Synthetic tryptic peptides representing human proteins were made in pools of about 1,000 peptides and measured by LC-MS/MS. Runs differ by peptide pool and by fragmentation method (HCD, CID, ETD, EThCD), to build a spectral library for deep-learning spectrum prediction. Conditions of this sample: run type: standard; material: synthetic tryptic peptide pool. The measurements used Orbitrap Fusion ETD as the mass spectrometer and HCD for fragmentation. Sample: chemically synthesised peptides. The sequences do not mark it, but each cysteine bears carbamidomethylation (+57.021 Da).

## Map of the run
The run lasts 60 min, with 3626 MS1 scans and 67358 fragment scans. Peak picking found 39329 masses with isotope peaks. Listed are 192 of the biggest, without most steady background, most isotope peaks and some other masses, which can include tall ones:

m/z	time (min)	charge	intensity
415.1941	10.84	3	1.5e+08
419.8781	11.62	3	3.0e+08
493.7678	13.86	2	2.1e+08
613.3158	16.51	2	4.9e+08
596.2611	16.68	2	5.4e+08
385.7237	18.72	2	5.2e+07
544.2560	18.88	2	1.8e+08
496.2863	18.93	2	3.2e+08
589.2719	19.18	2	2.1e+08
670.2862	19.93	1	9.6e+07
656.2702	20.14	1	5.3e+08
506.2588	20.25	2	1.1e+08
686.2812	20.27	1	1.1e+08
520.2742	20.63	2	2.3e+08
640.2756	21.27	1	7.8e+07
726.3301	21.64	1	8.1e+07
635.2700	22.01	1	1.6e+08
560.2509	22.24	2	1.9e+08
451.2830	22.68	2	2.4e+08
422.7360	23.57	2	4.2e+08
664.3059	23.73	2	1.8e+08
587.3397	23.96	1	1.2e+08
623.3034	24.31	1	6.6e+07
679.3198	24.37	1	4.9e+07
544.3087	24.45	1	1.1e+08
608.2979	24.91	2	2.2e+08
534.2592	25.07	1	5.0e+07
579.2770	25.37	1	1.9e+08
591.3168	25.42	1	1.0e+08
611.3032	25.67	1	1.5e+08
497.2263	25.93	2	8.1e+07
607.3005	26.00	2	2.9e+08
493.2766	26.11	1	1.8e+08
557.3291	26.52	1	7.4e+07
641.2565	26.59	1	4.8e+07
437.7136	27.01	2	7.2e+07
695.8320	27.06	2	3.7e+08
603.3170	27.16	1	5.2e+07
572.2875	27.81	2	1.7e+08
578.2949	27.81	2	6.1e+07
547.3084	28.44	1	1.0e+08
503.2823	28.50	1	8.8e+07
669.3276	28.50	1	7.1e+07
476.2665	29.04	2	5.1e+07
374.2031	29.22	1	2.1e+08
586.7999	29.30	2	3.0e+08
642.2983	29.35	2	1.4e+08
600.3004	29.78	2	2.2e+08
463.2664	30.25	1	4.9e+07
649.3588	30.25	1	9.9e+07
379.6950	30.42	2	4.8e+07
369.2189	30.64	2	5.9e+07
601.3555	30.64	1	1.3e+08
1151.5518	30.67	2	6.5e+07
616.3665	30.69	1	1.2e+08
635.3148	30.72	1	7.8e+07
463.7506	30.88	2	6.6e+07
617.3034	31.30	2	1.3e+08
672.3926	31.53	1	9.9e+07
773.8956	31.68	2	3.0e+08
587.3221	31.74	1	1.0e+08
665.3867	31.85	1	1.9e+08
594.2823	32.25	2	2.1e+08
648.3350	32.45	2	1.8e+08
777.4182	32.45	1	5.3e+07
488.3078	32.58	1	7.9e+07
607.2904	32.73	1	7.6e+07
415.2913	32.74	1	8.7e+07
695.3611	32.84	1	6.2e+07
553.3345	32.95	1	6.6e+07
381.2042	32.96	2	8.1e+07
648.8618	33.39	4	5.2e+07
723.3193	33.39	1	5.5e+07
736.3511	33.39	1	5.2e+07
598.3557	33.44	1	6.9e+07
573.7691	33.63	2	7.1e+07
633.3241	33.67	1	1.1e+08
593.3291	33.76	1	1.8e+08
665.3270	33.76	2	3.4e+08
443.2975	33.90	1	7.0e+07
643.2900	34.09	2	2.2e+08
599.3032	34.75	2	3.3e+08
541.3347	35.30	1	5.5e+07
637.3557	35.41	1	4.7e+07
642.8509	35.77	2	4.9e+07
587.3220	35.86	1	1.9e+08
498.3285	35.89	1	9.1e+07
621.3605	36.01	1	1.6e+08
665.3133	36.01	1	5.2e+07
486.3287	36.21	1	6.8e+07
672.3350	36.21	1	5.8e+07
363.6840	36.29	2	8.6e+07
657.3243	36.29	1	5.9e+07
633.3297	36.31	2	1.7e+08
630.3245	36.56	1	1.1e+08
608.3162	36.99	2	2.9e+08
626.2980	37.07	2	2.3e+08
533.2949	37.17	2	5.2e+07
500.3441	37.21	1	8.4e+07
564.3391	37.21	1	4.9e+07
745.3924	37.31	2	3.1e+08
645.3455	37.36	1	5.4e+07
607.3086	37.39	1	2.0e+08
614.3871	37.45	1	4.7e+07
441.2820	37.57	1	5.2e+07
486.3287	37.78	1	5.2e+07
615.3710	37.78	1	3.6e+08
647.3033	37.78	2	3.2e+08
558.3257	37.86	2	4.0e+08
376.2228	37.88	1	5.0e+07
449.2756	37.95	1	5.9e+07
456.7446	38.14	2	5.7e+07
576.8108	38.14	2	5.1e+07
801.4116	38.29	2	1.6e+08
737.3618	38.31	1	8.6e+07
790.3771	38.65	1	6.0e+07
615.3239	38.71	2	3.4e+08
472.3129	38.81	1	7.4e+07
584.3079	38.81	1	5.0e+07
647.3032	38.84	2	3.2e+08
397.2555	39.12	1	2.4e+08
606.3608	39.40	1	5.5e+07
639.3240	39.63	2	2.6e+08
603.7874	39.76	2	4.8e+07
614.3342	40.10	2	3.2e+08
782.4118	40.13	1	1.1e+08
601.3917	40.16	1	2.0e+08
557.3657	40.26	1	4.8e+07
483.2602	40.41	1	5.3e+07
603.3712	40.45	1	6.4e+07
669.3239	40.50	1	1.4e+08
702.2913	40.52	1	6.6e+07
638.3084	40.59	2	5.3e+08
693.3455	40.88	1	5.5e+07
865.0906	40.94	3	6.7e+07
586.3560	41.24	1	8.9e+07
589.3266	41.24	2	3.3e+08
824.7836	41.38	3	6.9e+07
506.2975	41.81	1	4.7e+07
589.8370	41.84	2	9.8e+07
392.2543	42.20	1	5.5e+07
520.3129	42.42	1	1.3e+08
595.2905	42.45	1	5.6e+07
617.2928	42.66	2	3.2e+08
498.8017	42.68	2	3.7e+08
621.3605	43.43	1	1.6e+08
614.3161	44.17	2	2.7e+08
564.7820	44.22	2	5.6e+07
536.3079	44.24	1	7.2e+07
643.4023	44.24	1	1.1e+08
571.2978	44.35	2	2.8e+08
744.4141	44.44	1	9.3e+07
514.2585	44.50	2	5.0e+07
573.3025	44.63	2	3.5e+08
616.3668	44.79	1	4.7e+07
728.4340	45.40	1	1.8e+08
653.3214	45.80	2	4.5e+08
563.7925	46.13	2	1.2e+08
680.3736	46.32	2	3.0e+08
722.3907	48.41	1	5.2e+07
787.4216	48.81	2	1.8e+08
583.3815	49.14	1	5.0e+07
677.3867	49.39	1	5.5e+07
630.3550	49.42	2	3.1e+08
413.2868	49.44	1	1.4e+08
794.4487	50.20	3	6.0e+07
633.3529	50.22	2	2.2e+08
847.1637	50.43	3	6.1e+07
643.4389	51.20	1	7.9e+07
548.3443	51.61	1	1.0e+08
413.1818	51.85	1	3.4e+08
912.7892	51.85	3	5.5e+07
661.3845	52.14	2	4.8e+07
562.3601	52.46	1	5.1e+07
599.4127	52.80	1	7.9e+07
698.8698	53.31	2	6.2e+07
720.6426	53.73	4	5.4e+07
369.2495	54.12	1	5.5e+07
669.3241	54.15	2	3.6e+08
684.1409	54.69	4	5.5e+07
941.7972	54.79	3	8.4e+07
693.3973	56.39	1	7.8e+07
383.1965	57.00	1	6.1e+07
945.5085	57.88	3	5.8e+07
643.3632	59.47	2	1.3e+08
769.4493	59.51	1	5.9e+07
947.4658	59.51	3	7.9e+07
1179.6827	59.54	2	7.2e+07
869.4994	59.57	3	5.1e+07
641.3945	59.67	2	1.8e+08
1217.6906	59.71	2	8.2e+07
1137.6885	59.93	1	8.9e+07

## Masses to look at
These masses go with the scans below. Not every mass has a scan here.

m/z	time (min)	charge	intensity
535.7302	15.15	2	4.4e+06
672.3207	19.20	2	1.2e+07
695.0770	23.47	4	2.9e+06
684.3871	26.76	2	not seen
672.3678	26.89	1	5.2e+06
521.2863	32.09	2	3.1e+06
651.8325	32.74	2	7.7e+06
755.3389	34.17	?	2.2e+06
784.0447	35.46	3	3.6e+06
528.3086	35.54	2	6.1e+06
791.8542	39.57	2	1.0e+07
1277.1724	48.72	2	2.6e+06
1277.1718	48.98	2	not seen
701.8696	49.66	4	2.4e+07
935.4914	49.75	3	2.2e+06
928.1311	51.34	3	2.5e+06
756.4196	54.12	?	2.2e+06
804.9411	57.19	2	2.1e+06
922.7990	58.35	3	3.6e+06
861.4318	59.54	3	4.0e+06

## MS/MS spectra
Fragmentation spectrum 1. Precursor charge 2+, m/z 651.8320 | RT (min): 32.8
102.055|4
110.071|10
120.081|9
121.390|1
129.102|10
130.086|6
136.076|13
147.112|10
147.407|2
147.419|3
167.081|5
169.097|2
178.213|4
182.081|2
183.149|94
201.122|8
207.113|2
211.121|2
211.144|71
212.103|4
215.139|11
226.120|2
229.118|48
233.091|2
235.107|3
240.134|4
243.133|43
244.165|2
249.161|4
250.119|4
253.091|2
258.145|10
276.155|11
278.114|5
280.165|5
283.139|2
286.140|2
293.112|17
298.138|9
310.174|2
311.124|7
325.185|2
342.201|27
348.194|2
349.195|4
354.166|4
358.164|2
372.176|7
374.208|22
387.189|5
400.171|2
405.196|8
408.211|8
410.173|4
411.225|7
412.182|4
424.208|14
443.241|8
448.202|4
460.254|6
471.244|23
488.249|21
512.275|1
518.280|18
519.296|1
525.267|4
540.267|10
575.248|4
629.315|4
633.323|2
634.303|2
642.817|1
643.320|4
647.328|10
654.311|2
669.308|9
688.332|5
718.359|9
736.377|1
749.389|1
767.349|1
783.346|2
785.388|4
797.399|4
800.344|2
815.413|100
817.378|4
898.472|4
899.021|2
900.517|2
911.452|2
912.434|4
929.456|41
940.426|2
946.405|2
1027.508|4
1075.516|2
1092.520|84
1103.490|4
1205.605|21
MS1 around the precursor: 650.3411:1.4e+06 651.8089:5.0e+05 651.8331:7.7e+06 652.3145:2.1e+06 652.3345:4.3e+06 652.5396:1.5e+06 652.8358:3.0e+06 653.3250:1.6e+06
First choice: PLYNPAELEEK
Reliability: 99%
Other possibilities: none
Peak annotations:
- 102.055: imm(E)
- 129.102: y1-H2O
- 130.086: y1-NH3
- 136.076: imm(Y)
- 147.112: y1
- 169.097: int. PA
- 183.149: a2
- 211.144: b2
- 212.103: int. NP
- 215.139: int. EL-CO
- 243.133: int. EL
- 250.119: int. YN-CO
- 258.145: y2-H2O
- 276.155: y2
- 278.114: int. YN
- 283.139: int. NPA
- 298.138: int. PAE
- 354.166: int. ELE-H2O
- 372.176: int. ELE
- 374.208: b3
- 387.189: y3-H2O
- 405.196: y3
- 408.211: y7^2+
- 411.225: int. PAEL
- 412.182: int. NPAE
- 460.254: a4
- 488.249: b4
- 518.280: y4
- 540.267: int. PAELE
- 629.315: y5-H2O
- 643.320: prec-NH3^2+
- 647.328: y5
- 669.308: int. PAELEE
- 718.359: y6
- 785.388: b7
- 797.399: y7-H2O
- 815.413: y7
- 898.472: b8
- 911.452: y8-H2O
- 912.434: y8-NH3
- 929.456: y8
- 1027.508: b9
- 1092.520: y9
- 1205.605: y10

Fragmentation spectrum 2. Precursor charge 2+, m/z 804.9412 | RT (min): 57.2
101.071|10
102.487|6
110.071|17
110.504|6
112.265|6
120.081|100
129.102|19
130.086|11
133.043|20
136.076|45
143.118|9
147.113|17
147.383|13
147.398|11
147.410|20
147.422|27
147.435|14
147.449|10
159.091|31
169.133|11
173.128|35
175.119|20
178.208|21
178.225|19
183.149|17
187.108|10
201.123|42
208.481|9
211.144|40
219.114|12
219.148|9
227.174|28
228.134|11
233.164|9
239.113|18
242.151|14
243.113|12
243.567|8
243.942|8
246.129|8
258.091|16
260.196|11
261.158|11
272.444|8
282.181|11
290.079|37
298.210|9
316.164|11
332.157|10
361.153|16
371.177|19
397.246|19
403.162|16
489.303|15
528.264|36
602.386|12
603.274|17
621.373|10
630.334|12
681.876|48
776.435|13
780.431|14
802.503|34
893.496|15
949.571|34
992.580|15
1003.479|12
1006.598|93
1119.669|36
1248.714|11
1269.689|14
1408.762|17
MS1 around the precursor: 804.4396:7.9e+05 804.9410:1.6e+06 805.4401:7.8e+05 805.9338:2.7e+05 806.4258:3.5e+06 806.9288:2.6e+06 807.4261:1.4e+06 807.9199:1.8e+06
First choice: SLCELGFSILTQLK
Reliability: 90%
Other possibilities: none
Peak annotations:
- 101.071: imm(Q)
- 120.081: imm(F)
- 129.102: y1-H2O
- 130.086: y1-NH3
- 133.043: imm(C(cam))
- 147.113: y1
- 173.128: a2
- 201.123: b2
- 260.196: y2
- 361.153: b3
- 403.162: int. LCE
- 489.303: y4
- 602.386: y5
- 603.274: b5
- 802.503: y7
- 949.571: y8
- 1006.598: y9
- 1119.669: y10
- 1248.714: y11
- 1408.762: y12

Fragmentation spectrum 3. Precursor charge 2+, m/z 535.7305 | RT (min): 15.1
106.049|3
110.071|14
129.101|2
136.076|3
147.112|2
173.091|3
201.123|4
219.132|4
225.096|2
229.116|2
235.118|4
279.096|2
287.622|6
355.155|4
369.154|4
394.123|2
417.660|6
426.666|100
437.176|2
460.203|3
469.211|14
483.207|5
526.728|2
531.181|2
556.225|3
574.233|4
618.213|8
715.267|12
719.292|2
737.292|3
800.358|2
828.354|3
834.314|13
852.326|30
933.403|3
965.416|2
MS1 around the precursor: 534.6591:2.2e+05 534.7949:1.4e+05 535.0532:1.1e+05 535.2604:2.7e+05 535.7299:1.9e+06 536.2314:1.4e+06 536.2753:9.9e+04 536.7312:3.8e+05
First choice: HPSHDYDIS
Reliability: 99%
Other possibilities: none
Peak annotations:
- 106.049: y1
- 110.071: imm(H)
- 136.076: imm(Y)
- 201.123: y2-H2O
- 219.132: y2
- 225.096: int. SH
- 229.116: int. DI
- 235.118: b2
- 279.096: int. DY
- 287.622: b5^2+
- 369.154: b6^2+
- 394.123: int. DYD
- 417.660: b7-H2O^2+
- 426.666: b7^2+
- 437.176: int. PSHD
- 483.207: b8^2+
- 526.728: prec-H2O^2+
- 531.181: int. HDYD
- 556.225: b5-H2O
- 574.233: b5
- 715.267: int. PSHDYD
- 719.292: b6-H2O
- 737.292: b6
- 834.314: b7-H2O
- 852.326: b7
- 933.403: y8
- 965.416: b8

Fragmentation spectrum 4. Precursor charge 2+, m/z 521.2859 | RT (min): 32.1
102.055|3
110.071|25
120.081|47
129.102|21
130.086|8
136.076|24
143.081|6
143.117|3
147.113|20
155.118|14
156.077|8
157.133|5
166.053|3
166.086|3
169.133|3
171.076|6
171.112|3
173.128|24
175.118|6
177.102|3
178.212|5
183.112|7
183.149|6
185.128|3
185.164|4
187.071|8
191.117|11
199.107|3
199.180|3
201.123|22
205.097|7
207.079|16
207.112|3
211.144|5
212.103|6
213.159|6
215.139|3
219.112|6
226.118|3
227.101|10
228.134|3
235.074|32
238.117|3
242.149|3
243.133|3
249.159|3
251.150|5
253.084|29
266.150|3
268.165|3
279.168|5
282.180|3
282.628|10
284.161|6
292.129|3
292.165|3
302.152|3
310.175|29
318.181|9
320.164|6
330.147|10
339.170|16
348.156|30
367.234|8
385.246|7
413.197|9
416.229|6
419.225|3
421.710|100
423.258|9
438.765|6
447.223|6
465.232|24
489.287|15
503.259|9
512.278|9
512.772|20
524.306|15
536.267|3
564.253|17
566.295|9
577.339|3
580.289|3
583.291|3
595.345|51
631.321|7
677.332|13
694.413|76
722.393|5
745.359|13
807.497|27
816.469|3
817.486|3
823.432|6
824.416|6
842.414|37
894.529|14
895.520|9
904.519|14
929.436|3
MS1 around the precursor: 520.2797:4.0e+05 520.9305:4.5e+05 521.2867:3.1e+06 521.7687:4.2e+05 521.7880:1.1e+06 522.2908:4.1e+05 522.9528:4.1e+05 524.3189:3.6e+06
First choice: M(+15.99)SIVATIYK
Reliability: 99%
Other possibilities: none
Peak annotations:
- 129.102: y1-H2O
- 130.086: y1-NH3
- 136.076: imm(Y)
- 147.113: y1
- 171.076: b2-CH4SO
- 207.079: a2
- 235.074: b2
- 284.161: b3-CH4SO
- 292.165: y2-H2O
- 310.175: y2
- 320.164: a3
- 330.147: b3-H2O
- 348.156: b3
- 385.246: int. IVAT
- 419.225: a4
- 423.258: y3
- 438.765: y8-H2O^2+
- 447.223: b4
- 489.287: prec-CH4SO^2+
- 512.278: prec-H2O^2+
- 512.772: prec-NH3^2+
- 524.306: y4
- 577.339: y5-H2O
- 595.345: y5
- 694.413: y6
- 807.497: y7
- 894.529: y8
- 895.520: y8 isotope

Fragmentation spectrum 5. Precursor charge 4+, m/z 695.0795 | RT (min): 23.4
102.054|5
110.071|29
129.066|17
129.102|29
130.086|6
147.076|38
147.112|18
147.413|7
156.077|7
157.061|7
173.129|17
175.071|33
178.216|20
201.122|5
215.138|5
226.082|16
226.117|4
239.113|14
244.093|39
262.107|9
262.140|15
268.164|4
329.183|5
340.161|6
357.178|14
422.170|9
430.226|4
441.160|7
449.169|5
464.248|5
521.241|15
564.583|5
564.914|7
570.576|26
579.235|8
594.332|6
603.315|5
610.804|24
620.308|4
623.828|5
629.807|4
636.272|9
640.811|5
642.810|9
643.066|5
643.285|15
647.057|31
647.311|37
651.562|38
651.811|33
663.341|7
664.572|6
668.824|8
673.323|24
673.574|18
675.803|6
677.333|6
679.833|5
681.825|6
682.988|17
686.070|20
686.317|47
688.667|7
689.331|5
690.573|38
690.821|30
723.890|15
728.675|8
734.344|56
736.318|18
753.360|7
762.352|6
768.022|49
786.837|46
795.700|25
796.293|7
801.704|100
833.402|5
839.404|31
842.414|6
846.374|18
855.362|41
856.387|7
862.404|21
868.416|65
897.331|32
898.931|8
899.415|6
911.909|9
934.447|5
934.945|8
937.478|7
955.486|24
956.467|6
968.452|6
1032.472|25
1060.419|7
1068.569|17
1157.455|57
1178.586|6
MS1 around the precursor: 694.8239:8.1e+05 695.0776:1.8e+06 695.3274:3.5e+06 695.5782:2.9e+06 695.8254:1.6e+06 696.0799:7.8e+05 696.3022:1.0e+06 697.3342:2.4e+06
First choice: SSSLTTHQIIHTGEKPYTCDVCDK
Reliability: 99%
Other possibilities: none
Peak annotations:
- 102.054: imm(E)
- 110.071: imm(H)
- 129.102: y1-H2O
- 130.086: y1-NH3
- 147.076: a2
- 147.112: y1
- 157.061: b2-H2O
- 173.129: int. SL-CO
- 175.071: b2
- 201.122: int. SL
- 215.138: int. LT
- 239.113: int. TH
- 244.093: b3-H2O
- 262.107: b3
- 262.140: y2
- 340.161: int. TTH
- 357.178: b4-H2O
- 422.170: y3
- 449.169: y7^2+
- 521.241: y4
- 570.576: y14^3+
- 579.235: y9^2+
- 603.315: b11^2+
- 629.807: y21^4+
- 636.272: y5
- 643.285: y10^2+
- 651.562: y22^4+
- 651.811: y22^4+ isotope
- 673.323: y23^4+
- 673.574: y23^4+ isotope
- 688.667: y17^3+
- 690.573: prec-H2O^4+
- 690.821: prec-NH3^4+
- 734.344: y18^3+
- 736.318: y12^2+
- 768.022: y19^3+
- 786.837: y13^2+
- 796.293: y6
- 801.704: y20^3+
- 839.404: b22^3+
- 842.414: b8
- 846.374: y14-H2O^2+
- 855.362: y14^2+
- 868.416: y22^3+
- 897.331: y7
- 911.909: y15^2+
- 937.478: b9-H2O
- 955.486: b9
- 968.452: y16^2+
- 1032.472: y17^2+
- 1060.419: y8
- 1068.569: b10
- 1157.455: y9
- 1178.586: b21^2+

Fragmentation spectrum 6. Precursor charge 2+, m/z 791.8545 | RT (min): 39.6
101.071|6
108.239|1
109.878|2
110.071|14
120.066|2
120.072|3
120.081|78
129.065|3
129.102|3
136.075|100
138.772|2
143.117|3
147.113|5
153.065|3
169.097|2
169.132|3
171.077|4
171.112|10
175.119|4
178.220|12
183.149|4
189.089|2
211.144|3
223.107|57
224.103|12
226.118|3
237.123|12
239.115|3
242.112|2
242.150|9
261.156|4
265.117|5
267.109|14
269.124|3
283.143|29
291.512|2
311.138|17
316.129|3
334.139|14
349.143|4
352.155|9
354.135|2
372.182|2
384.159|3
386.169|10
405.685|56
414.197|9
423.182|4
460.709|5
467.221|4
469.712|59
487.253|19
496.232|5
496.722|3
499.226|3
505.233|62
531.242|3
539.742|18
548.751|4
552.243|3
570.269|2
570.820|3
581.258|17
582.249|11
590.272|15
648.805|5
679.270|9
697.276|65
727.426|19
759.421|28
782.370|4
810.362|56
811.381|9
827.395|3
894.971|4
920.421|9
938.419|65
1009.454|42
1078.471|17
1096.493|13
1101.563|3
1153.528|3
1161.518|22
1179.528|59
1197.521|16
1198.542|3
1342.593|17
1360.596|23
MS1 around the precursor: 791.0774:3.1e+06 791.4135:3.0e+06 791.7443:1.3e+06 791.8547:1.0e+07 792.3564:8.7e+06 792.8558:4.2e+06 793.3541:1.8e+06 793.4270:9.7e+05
First choice: HESLDDLQASTYFG
Reliability: 99%
Other possibilities: none
Peak annotations:
- 101.071: imm(Q)
- 110.071: imm(H)
- 120.081: imm(F)
- 136.075: imm(Y)
- 171.077: int. ST-H2O
- 189.089: int. ST
- 223.107: y2
- 237.123: int. TY-CO
- 239.115: a2
- 242.150: int. LQ
- 265.117: int. TY
- 267.109: b2
- 283.143: int. YF-CO
- 311.138: int. YF
- 334.139: int. STY-H2O
- 352.155: int. STY
- 354.135: b3
- 386.169: y3
- 405.685: b7^2+
- 423.182: int. ASTY
- 460.709: b8-H2O^2+
- 467.221: b4
- 469.712: b8^2+
- 496.232: b9-H2O^2+
- 496.722: b9-NH3^2+
- 505.233: b9^2+
- 539.742: b10-H2O^2+
- 548.751: b10^2+
- 582.249: b5
- 590.272: b11-H2O^2+
- 679.270: b6-H2O
- 697.276: b6
- 782.370: a7
- 810.362: b7
- 920.421: b8-H2O
- 938.419: b8
- 1009.454: b9
- 1078.471: b10-H2O
- 1096.493: b10
- 1179.528: b11-H2O
- 1197.521: b11
- 1198.542: b11 isotope
- 1342.593: b12-H2O
- 1360.596: b12

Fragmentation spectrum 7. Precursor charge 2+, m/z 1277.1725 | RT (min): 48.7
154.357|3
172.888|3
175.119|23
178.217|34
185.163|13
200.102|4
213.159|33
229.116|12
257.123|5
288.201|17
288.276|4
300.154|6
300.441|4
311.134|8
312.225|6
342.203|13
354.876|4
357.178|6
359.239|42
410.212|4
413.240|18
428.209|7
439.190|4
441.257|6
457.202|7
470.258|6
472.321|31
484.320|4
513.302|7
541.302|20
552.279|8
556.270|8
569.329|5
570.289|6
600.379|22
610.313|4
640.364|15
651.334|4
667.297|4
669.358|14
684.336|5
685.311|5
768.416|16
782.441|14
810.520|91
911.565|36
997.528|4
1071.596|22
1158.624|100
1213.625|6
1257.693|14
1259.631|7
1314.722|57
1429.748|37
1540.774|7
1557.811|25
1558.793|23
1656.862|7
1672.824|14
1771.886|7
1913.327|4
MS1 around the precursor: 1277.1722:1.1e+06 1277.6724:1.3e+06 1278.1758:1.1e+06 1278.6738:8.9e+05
First choice: LVEAGAQLDVQDGVSCTPLQLALR
Reliability: 99%
Other possibilities: none
Peak annotations:
- 175.119: y1
- 185.163: a2
- 200.102: int. AQ
- 213.159: b2
- 229.116: int. VE
- 257.123: int. GAQ
- 288.201: y2
- 300.154: int. VEA
- 342.203: b3
- 357.178: int. QLD
- 359.239: y3
- 413.240: b4
- 428.209: int. AQLD
- 470.258: b5
- 472.321: y4
- 513.302: a6
- 541.302: b6
- 600.379: y5
- 651.334: b7-H2O
- 669.358: b7
- 782.441: b8
- 810.520: y7
- 911.565: y8
- 1071.596: y9
- 1158.624: y10
- 1257.693: y11
- 1314.722: y12
- 1429.748: y13
- 1540.774: y14-NH3
- 1557.811: y14
- 1558.793: y14 isotope
- 1656.862: y15
- 1771.886: y16

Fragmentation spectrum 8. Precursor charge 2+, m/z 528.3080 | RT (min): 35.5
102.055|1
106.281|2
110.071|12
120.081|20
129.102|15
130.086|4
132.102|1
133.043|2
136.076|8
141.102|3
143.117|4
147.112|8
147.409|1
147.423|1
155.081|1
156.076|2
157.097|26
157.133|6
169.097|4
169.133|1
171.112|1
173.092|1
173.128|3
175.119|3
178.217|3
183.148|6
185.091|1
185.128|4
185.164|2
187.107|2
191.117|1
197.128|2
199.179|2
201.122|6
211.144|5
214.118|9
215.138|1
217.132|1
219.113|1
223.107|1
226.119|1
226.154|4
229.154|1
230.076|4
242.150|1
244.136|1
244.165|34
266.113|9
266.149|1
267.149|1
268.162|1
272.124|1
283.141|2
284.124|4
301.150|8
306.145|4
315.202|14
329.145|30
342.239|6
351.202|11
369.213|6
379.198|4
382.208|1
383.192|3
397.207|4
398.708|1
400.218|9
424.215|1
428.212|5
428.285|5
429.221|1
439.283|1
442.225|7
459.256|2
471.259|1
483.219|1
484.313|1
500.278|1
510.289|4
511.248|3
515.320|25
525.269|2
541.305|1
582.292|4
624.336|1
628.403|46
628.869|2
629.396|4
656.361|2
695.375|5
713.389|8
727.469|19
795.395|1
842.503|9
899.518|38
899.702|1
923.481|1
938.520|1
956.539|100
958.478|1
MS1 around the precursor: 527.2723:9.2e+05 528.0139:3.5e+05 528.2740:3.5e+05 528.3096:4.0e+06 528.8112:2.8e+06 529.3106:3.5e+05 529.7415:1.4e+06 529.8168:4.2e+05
First choice: VGGDVLSLAPK
Reliability: 99%
Other possibilities: none
Peak annotations:
- 129.102: a2
- 130.086: y1-NH3
- 141.102: int. AP-CO
- 147.112: y1
- 157.097: b2
- 157.133: int. LA-CO
- 169.097: int. AP
- 173.128: int. LS-CO
- 185.128: int. LA
- 201.122: int. LS
- 214.118: b3
- 226.154: y2-H2O
- 230.076: int. GGD
- 244.165: y2
- 272.124: int. GDV
- 301.150: a4
- 315.202: y3
- 329.145: b4
- 369.213: int. SLAP
- 400.218: a5
- 428.212: b5
- 428.285: y4
- 429.221: b5 isotope
- 515.320: y5
- 628.403: y6
- 629.396: y6 isotope
- 727.469: y7
- 842.503: y8
- 899.518: y9
- 938.520: y10-H2O
- 956.539: y10

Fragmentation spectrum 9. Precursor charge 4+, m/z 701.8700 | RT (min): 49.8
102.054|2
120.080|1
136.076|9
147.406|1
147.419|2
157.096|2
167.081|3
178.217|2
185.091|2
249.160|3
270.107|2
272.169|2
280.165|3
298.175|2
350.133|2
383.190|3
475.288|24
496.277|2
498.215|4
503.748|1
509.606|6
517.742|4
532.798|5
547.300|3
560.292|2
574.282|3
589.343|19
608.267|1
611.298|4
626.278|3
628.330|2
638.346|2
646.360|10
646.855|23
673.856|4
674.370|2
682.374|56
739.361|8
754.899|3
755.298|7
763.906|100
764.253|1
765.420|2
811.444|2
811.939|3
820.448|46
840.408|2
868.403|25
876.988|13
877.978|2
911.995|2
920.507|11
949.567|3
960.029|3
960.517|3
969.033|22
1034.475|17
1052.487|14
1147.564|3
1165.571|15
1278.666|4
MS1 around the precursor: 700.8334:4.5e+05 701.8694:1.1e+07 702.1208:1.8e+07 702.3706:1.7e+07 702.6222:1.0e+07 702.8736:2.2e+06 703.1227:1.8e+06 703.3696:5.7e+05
First choice: IPGDLDQEPSLLYADLDHLALSRPR
Reliability: 98%
Other possibilities: none
Peak annotations:
- 102.054: imm(E)
- 136.076: imm(Y)
- 157.096: int. PS-CO
- 167.081: int. PS-H2O
- 185.091: int. PS
- 270.107: int. PGD
- 272.169: y2
- 280.165: int. PSL-H2O
- 298.175: int. PSL
- 350.133: int. YAD
- 383.190: b4
- 475.288: y8^2+
- 496.277: b5
- 498.215: int. PGDLD
- 509.606: y13^3+
- 532.798: y9^2+
- 547.300: y14^3+
- 589.343: y10^2+
- 611.298: b6
- 626.278: int. PGDLDQ
- 638.346: y11-NH3^2+
- 646.360: y17^3+
- 646.855: y11^2+
- 673.856: y12-NH3^2+
- 682.374: y12^2+
- 739.361: b7
- 754.899: y13-H2O^2+
- 763.906: y13^2+
- 811.444: y14-H2O^2+
- 811.939: y14-NH3^2+
- 820.448: y14^2+
- 840.408: a8
- 868.403: b8
- 876.988: y15^2+
- 911.995: y16-NH3^2+
- 920.507: y16^2+
- 949.567: y8
- 960.029: y17-H2O^2+
- 960.517: y17-NH3^2+
- 969.033: y17^2+
- 1034.475: b10-H2O
- 1052.487: b10
- 1147.564: b11-H2O
- 1165.571: b11
- 1278.666: b12

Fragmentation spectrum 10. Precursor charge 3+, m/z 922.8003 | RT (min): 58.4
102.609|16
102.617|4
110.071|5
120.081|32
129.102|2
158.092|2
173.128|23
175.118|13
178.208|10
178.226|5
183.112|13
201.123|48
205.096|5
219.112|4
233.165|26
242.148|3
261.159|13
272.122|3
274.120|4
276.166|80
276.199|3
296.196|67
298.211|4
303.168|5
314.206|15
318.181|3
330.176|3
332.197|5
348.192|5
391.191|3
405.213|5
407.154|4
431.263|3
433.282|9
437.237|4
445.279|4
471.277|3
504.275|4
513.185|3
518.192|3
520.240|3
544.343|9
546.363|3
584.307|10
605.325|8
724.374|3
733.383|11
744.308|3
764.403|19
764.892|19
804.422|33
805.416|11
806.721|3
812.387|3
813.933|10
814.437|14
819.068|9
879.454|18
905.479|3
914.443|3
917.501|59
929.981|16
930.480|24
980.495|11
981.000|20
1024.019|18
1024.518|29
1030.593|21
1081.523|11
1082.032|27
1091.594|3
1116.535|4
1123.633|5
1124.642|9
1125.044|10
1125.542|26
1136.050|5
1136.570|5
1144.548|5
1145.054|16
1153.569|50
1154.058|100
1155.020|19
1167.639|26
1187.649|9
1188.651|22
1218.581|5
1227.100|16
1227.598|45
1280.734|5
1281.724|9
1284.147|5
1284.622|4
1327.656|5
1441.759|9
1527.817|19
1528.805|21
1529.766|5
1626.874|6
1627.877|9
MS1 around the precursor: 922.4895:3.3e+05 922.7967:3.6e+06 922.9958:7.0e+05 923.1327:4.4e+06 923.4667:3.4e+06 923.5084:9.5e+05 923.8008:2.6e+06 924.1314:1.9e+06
First choice: ISLFGSDSTTMVSCLHILAQTLDTR
Reliability: 99%
Other possibilities: none
Peak annotations:
- 110.071: imm(H)
- 120.081: imm(F)
- 158.092: y1-NH3
- 173.128: a2
- 175.118: y1
- 183.112: b2-H2O
- 201.123: b2
- 205.096: int. FG
- 233.165: int. LF-CO
- 261.159: int. LF
- 274.120: int. CL
- 276.166: y2
- 296.196: b3-H2O
- 298.211: int. ILA
- 303.168: y5^2+
- 314.206: b3
- 318.181: int. LFG
- 330.176: int. SLF-H2O
- 348.192: int. SLF
- 391.191: y3
- 405.213: int. SLFG
- 407.154: int. FGSD
- 504.275: y4
- 605.325: b6
- 733.383: y6
- 764.403: y13^2+
- 764.892: y13^2+ isotope
- 804.422: y7
- 805.416: y14-NH3^2+
- 813.933: y14^2+
- 814.437: y14^2+ isotope
- 879.454: y15^2+
- 917.501: y8
- 929.981: y16^2+
- 930.480: y16^2+ isotope
- 980.495: y17^2+
- 981.000: y17^2+ isotope
- 1024.019: y18^2+
- 1024.518: y18^2+ isotope
- 1030.593: y9
- 1081.523: b20^2+
- 1082.032: b20^2+ isotope
- 1116.535: y20-NH3^2+
- 1125.044: y20^2+
- 1125.542: y20^2+ isotope
- 1144.548: y21-H2O^2+
- 1145.054: y21-NH3^2+
- 1153.569: y21^2+
- 1154.058: y21^2+ isotope
- 1167.639: y10
- 1218.581: y22-NH3^2+
- 1227.100: y22^2+
- 1227.598: y22^2+ isotope
- 1280.734: y11
- 1527.817: y13
- 1528.805: y13 isotope
- 1626.874: y14
- 1627.877: y14 isotope

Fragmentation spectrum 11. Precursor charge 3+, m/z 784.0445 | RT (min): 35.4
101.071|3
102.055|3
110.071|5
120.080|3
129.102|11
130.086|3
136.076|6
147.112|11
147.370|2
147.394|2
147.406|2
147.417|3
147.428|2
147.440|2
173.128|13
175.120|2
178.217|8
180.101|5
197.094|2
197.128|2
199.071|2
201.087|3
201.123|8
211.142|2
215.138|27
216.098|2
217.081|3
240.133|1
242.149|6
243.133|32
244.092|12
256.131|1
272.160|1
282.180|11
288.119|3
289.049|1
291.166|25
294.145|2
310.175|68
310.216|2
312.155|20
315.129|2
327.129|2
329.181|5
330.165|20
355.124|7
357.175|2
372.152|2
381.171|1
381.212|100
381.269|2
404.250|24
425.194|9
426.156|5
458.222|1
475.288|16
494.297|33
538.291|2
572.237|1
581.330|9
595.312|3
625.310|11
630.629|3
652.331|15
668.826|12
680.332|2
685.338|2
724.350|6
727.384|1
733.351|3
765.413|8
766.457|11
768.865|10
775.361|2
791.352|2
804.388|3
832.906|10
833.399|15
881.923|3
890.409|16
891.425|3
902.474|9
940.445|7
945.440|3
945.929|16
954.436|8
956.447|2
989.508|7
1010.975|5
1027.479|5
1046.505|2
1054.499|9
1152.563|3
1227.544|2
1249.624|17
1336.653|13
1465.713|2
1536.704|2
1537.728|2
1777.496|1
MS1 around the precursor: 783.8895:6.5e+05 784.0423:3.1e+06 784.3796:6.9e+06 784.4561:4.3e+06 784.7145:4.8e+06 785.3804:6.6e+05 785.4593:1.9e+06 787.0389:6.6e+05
First choice: LESLQDGAAESPYSHLGGIDYK
Reliability: 99%
Other possibilities: none
Peak annotations:
- 101.071: imm(Q)
- 102.055: imm(E)
- 110.071: imm(H)
- 129.102: y1-H2O
- 130.086: y1-NH3
- 136.076: imm(Y)
- 147.112: y1
- 173.128: int. SL-CO
- 199.071: int. ES-H2O
- 201.087: int. AE
- 201.123: int. SL
- 215.138: a2
- 216.098: int. QD-CO
- 217.081: int. ES
- 242.149: int. LQ
- 243.133: b2
- 244.092: int. QD
- 288.119: int. AES
- 310.175: y2
- 312.155: b3-H2O
- 315.129: int. DGAA
- 329.181: int. SLQ
- 330.165: b3
- 357.175: int. LQD
- 372.152: int. QDGA
- 425.194: y3
- 458.222: int. ESLQ
- 538.291: y4
- 595.312: y5
- 625.310: y11^2+
- 652.331: y6
- 668.826: y12^2+
- 724.350: y13-H2O^2+
- 733.351: y13^2+
- 765.413: y7
- 768.865: y14^2+
- 804.388: y15^2+
- 832.906: y16^2+
- 833.399: y16^2+ isotope
- 890.409: y17^2+
- 902.474: y8
- 945.440: y18-H2O^2+
- 945.929: y18-NH3^2+
- 954.436: y18^2+
- 989.508: y9
- 1010.975: y19^2+
- 1054.499: y20^2+
- 1152.563: y10
- 1249.624: y11
- 1336.653: y12
- 1465.713: y13
- 1536.704: y14
- 1537.728: y14 isotope

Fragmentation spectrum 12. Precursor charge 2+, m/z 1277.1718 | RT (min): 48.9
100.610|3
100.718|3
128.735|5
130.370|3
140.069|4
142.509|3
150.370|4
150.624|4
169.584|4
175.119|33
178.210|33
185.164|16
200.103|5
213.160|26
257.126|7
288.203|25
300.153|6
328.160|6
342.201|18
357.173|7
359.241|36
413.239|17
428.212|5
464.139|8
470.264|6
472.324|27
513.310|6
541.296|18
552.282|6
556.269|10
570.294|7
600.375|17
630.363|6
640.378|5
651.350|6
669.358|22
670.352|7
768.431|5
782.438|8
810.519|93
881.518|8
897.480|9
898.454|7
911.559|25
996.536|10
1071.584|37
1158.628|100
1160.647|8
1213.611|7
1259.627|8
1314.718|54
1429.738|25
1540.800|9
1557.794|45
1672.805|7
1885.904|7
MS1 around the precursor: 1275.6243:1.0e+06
The same precursor as scan 7 and at about the same time. The peaks in common include that scan's y5, y7, y8, y9, y10, y12, y13 and y14.
First choice: LVEAGAQLDVQDGVSCTPLQLALR
Reliability: 99%
Other possibilities: none
Peak annotations:
- 175.119: y1
- 185.164: a2
- 200.103: int. AQ
- 213.160: b2
- 257.126: int. GAQ
- 288.203: y2
- 300.153: int. VEA
- 328.160: int. AGAQ
- 342.201: b3
- 357.173: int. QLD
- 359.241: y3
- 413.239: b4
- 428.212: int. AQLD
- 470.264: b5
- 472.324: y4
- 513.310: a6
- 541.296: b6
- 600.375: y5
- 651.350: b7-H2O
- 669.358: b7
- 670.352: b7 isotope
- 782.438: b8
- 810.519: y7
- 897.480: b9
- 911.559: y8
- 996.536: b10
- 1071.584: y9
- 1158.628: y10
- 1314.718: y12
- 1429.738: y13
- 1540.800: y14-NH3
- 1557.794: y14

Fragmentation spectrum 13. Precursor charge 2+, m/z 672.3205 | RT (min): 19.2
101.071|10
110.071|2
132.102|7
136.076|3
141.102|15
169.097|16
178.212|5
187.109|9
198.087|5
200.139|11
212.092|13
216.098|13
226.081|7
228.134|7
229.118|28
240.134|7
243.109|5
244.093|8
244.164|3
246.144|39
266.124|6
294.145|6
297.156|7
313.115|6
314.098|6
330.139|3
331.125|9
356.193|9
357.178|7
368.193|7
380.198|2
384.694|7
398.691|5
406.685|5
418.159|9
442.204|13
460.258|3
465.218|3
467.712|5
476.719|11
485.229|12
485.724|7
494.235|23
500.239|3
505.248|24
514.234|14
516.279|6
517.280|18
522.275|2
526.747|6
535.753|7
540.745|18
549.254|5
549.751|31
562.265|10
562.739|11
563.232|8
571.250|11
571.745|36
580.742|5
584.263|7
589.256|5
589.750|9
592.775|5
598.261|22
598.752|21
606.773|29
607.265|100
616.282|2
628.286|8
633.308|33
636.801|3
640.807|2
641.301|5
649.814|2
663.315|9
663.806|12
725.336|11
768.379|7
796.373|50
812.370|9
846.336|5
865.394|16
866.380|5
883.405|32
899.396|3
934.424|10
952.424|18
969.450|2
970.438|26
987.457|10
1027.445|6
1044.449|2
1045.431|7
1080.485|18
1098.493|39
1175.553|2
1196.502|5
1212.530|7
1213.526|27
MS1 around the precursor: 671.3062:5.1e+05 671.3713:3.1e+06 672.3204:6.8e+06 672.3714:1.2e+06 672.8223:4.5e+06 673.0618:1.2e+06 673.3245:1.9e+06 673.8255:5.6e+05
First choice: APAQHQYSSQNL
Reliability: 99%
Other possibilities: none
Peak annotations:
- 101.071: imm(Q)
- 110.071: imm(H)
- 132.102: y1
- 136.076: imm(Y)
- 141.102: a2
- 169.097: b2
- 198.087: int. SQ-H2O
- 216.098: int. SQ
- 228.134: y2-H2O
- 229.118: y2-NH3
- 240.134: b3
- 243.109: int. QN
- 246.144: y2
- 266.124: int. QH
- 297.156: int. PAQ
- 330.139: int. SQN
- 356.193: y3-H2O
- 357.178: y3-NH3
- 368.193: b4
- 398.691: b7^2+
- 442.204: b8^2+
- 465.218: int. AQHQ
- 476.719: b9-H2O^2+
- 485.724: b9^2+
- 505.248: b5
- 540.745: b10-H2O^2+
- 549.751: b10^2+
- 562.265: int. PAQHQ
- 598.261: b11-NH3^2+
- 606.773: b11^2+
- 616.282: b6-NH3
- 628.286: y11-NH3^2+
- 633.308: b6
- 636.801: y11^2+
- 663.315: prec-H2O^2+
- 663.806: prec-NH3^2+
- 725.336: int. PAQHQY
- 768.379: a7
- 796.373: b7
- 865.394: b8-H2O
- 866.380: b8-NH3
- 883.405: b8
- 952.424: b9-H2O
- 970.438: b9
- 1080.485: b10-H2O
- 1098.493: b10
- 1175.553: y10
- 1212.530: b11

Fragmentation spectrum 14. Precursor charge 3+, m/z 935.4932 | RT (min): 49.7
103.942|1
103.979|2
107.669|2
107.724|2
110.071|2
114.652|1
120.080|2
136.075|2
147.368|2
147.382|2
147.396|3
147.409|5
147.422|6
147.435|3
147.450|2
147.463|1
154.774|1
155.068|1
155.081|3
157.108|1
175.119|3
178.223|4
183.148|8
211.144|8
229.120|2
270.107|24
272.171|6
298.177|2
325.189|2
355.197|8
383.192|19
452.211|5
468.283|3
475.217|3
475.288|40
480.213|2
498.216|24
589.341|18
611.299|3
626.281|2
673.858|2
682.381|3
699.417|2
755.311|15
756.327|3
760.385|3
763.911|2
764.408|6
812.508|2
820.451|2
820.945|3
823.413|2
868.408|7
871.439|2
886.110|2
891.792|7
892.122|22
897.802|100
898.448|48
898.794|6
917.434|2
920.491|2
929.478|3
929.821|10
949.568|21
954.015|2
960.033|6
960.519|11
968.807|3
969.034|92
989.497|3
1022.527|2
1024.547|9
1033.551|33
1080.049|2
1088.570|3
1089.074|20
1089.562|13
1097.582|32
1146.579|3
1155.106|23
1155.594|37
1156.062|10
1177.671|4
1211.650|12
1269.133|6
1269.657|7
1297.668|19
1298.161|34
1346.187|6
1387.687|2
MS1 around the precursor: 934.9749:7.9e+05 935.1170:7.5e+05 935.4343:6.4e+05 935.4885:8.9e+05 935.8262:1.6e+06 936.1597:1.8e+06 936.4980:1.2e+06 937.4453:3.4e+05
The same neutral mass as scan 9, at another charge and at about the same time. Shared peaks include that scan's y8, y8^2+, y10^2+, y12^2+, y13^2+, y14^2+, y16^2+ and y17^2+.
First choice: IPGDLDQEPSLLYADLDHLALSRPR
Reliability: 99%
Other possibilities: none
Peak annotations:
- 110.071: imm(H)
- 136.075: imm(Y)
- 155.081: int. PG
- 157.108: y1-H2O
- 175.119: y1
- 183.148: a2
- 211.144: b2
- 229.120: int. DL
- 270.107: int. PGD
- 272.171: y2
- 298.177: int. PSL
- 355.197: a4
- 383.192: b4
- 475.288: y8^2+
- 498.216: int. PGDLD
- 589.341: y10^2+
- 611.299: b6
- 626.281: int. PGDLDQ
- 673.858: y12-NH3^2+
- 682.381: y12^2+
- 699.417: y6
- 763.911: y13^2+
- 812.508: y7
- 820.451: y14^2+
- 820.945: y14^2+ isotope
- 868.408: b8
- 897.802: y24^3+
- 920.491: y16^2+
- 929.478: prec-H2O^3+
- 929.821: prec-NH3^3+
- 949.568: y8
- 960.033: y17-H2O^2+
- 960.519: y17-NH3^2+
- 969.034: y17^2+
- 1024.547: y18-H2O^2+
- 1033.551: y18^2+
- 1080.049: b20-H2O^2+
- 1088.570: y19-H2O^2+
- 1097.582: y19^2+
- 1146.579: y20-NH3^2+
- 1155.106: y20^2+
- 1155.594: y20^2+ isotope
- 1177.671: y10
- 1211.650: y21^2+
- 1269.133: y22^2+
- 1297.668: y23^2+
- 1298.161: y23^2+ isotope
- 1346.187: y24^2+

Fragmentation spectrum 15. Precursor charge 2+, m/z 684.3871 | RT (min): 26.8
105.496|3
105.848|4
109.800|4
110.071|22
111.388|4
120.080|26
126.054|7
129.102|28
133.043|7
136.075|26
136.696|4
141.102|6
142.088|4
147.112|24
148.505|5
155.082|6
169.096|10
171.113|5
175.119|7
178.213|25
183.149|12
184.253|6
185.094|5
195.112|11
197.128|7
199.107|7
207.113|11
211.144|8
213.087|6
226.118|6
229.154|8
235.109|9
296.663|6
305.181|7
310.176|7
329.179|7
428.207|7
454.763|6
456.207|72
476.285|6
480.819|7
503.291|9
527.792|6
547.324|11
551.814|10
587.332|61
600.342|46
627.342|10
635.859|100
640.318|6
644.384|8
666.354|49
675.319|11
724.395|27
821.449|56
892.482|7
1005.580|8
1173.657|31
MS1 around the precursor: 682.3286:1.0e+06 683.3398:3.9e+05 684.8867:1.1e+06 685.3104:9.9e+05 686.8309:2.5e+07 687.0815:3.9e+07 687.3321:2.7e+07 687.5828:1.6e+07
First choice: PPPLAAPPPPGASAK
Reliability: 99%
Other possibilities: none
Peak annotations:
- 129.102: y1-H2O
- 147.112: y1
- 195.112: b2
- 226.118: int. PGA
- 305.181: y3
- 476.285: b5
- 547.324: b6
- 587.332: y13^2+
- 627.342: y7
- 635.859: y14^2+
- 724.395: y8
- 821.449: y9
- 892.482: y10
- 1173.657: y13

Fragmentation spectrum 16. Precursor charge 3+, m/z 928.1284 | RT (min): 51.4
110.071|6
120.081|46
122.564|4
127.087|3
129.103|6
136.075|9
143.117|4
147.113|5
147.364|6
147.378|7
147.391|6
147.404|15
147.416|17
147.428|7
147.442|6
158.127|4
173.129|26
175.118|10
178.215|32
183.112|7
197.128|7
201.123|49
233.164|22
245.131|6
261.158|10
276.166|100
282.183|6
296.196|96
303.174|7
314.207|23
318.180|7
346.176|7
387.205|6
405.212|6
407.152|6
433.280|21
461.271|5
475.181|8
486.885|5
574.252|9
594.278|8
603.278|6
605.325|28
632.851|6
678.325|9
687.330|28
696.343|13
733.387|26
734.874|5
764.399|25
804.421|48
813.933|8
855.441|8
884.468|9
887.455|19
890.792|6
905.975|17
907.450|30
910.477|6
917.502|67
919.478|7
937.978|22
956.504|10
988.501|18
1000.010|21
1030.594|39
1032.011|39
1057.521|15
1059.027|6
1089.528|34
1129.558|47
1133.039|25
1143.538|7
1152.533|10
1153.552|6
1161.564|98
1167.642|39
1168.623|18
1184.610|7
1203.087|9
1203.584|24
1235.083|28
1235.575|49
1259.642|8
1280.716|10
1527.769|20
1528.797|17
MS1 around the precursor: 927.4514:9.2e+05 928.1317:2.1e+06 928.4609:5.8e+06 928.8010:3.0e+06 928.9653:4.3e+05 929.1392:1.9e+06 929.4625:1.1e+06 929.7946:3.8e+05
Compared with scan 10, this peptide measures about 15.98 Da heavier. Recurring here: scan 10's y6, y7, y8, y9, y10, y11, y13^2+ and y14^2+. Shifted by that mass, divided by the ion's charge: that scan's b20^2+ to 1089.528, y15^2+ to 887.455, y16^2+ to 937.978, y17^2+ to 988.501, y18^2+ to 1032.011.
First choice: ISLFGSDSTTM(+15.99)VSCLHILAQTLDTR
Reliability: 99%
Other possibilities: none
Peak annotations:
- 110.071: imm(H)
- 120.081: imm(F)
- 173.129: a2
- 175.118: y1
- 183.112: b2-H2O
- 201.123: b2
- 233.164: int. LF-CO
- 261.158: int. LF
- 276.166: y2
- 296.196: b3-H2O
- 314.207: b3
- 318.180: int. LFG
- 405.212: int. SLFG
- 407.152: int. FGSD
- 433.280: a4
- 461.271: b4
- 605.325: b6
- 733.387: y6
- 764.399: y13^2+
- 804.421: y7
- 813.933: y14^2+
- 855.441: y15-CH4SO^2+
- 887.455: y15^2+
- 905.975: y16-CH4SO^2+
- 917.502: y8
- 937.978: y16^2+
- 956.504: y17-CH4SO^2+
- 988.501: y17^2+
- 1000.010: y18-CH4SO^2+
- 1030.594: y9
- 1032.011: y18^2+
- 1089.528: b20^2+
- 1129.558: y21-CH4SO^2+
- 1133.039: y20^2+
- 1152.533: y21-H2O^2+
- 1161.564: y21^2+
- 1167.642: y10
- 1203.087: y22-CH4SO^2+
- 1203.584: y22-CH4SO^2+ isotope
- 1235.083: y22^2+
- 1235.575: y22^2+ isotope
- 1280.716: y11
- 1527.769: y13
- 1528.797: y13 isotope

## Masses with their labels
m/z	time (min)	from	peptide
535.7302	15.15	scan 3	HPSHDYDIS
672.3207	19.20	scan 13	APAQHQYSSQNL
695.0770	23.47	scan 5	SSSLTTHQIIHTGEKPYTCDVCDK
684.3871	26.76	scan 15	PPPLAAPPPPGASAK
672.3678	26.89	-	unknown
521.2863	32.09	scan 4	M(+15.99)SIVATIYK
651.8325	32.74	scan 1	PLYNPAELEEK
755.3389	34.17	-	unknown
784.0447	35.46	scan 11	LESLQDGAAESPYSHLGGIDYK
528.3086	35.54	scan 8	VGGDVLSLAPK
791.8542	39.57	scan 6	HESLDDLQASTYFG
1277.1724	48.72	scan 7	LVEAGAQLDVQDGVSCTPLQLALR
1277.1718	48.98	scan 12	LVEAGAQLDVQDGVSCTPLQLALR
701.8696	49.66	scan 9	IPGDLDQEPSLLYADLDHLALSRPR
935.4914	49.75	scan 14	IPGDLDQEPSLLYADLDHLALSRPR
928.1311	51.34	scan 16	ISLFGSDSTTM(+15.99)VSCLHILAQTLDTR
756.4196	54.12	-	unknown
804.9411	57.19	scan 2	SLCELGFSILTQLK
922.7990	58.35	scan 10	ISLFGSDSTTMVSCLHILAQTLDTR
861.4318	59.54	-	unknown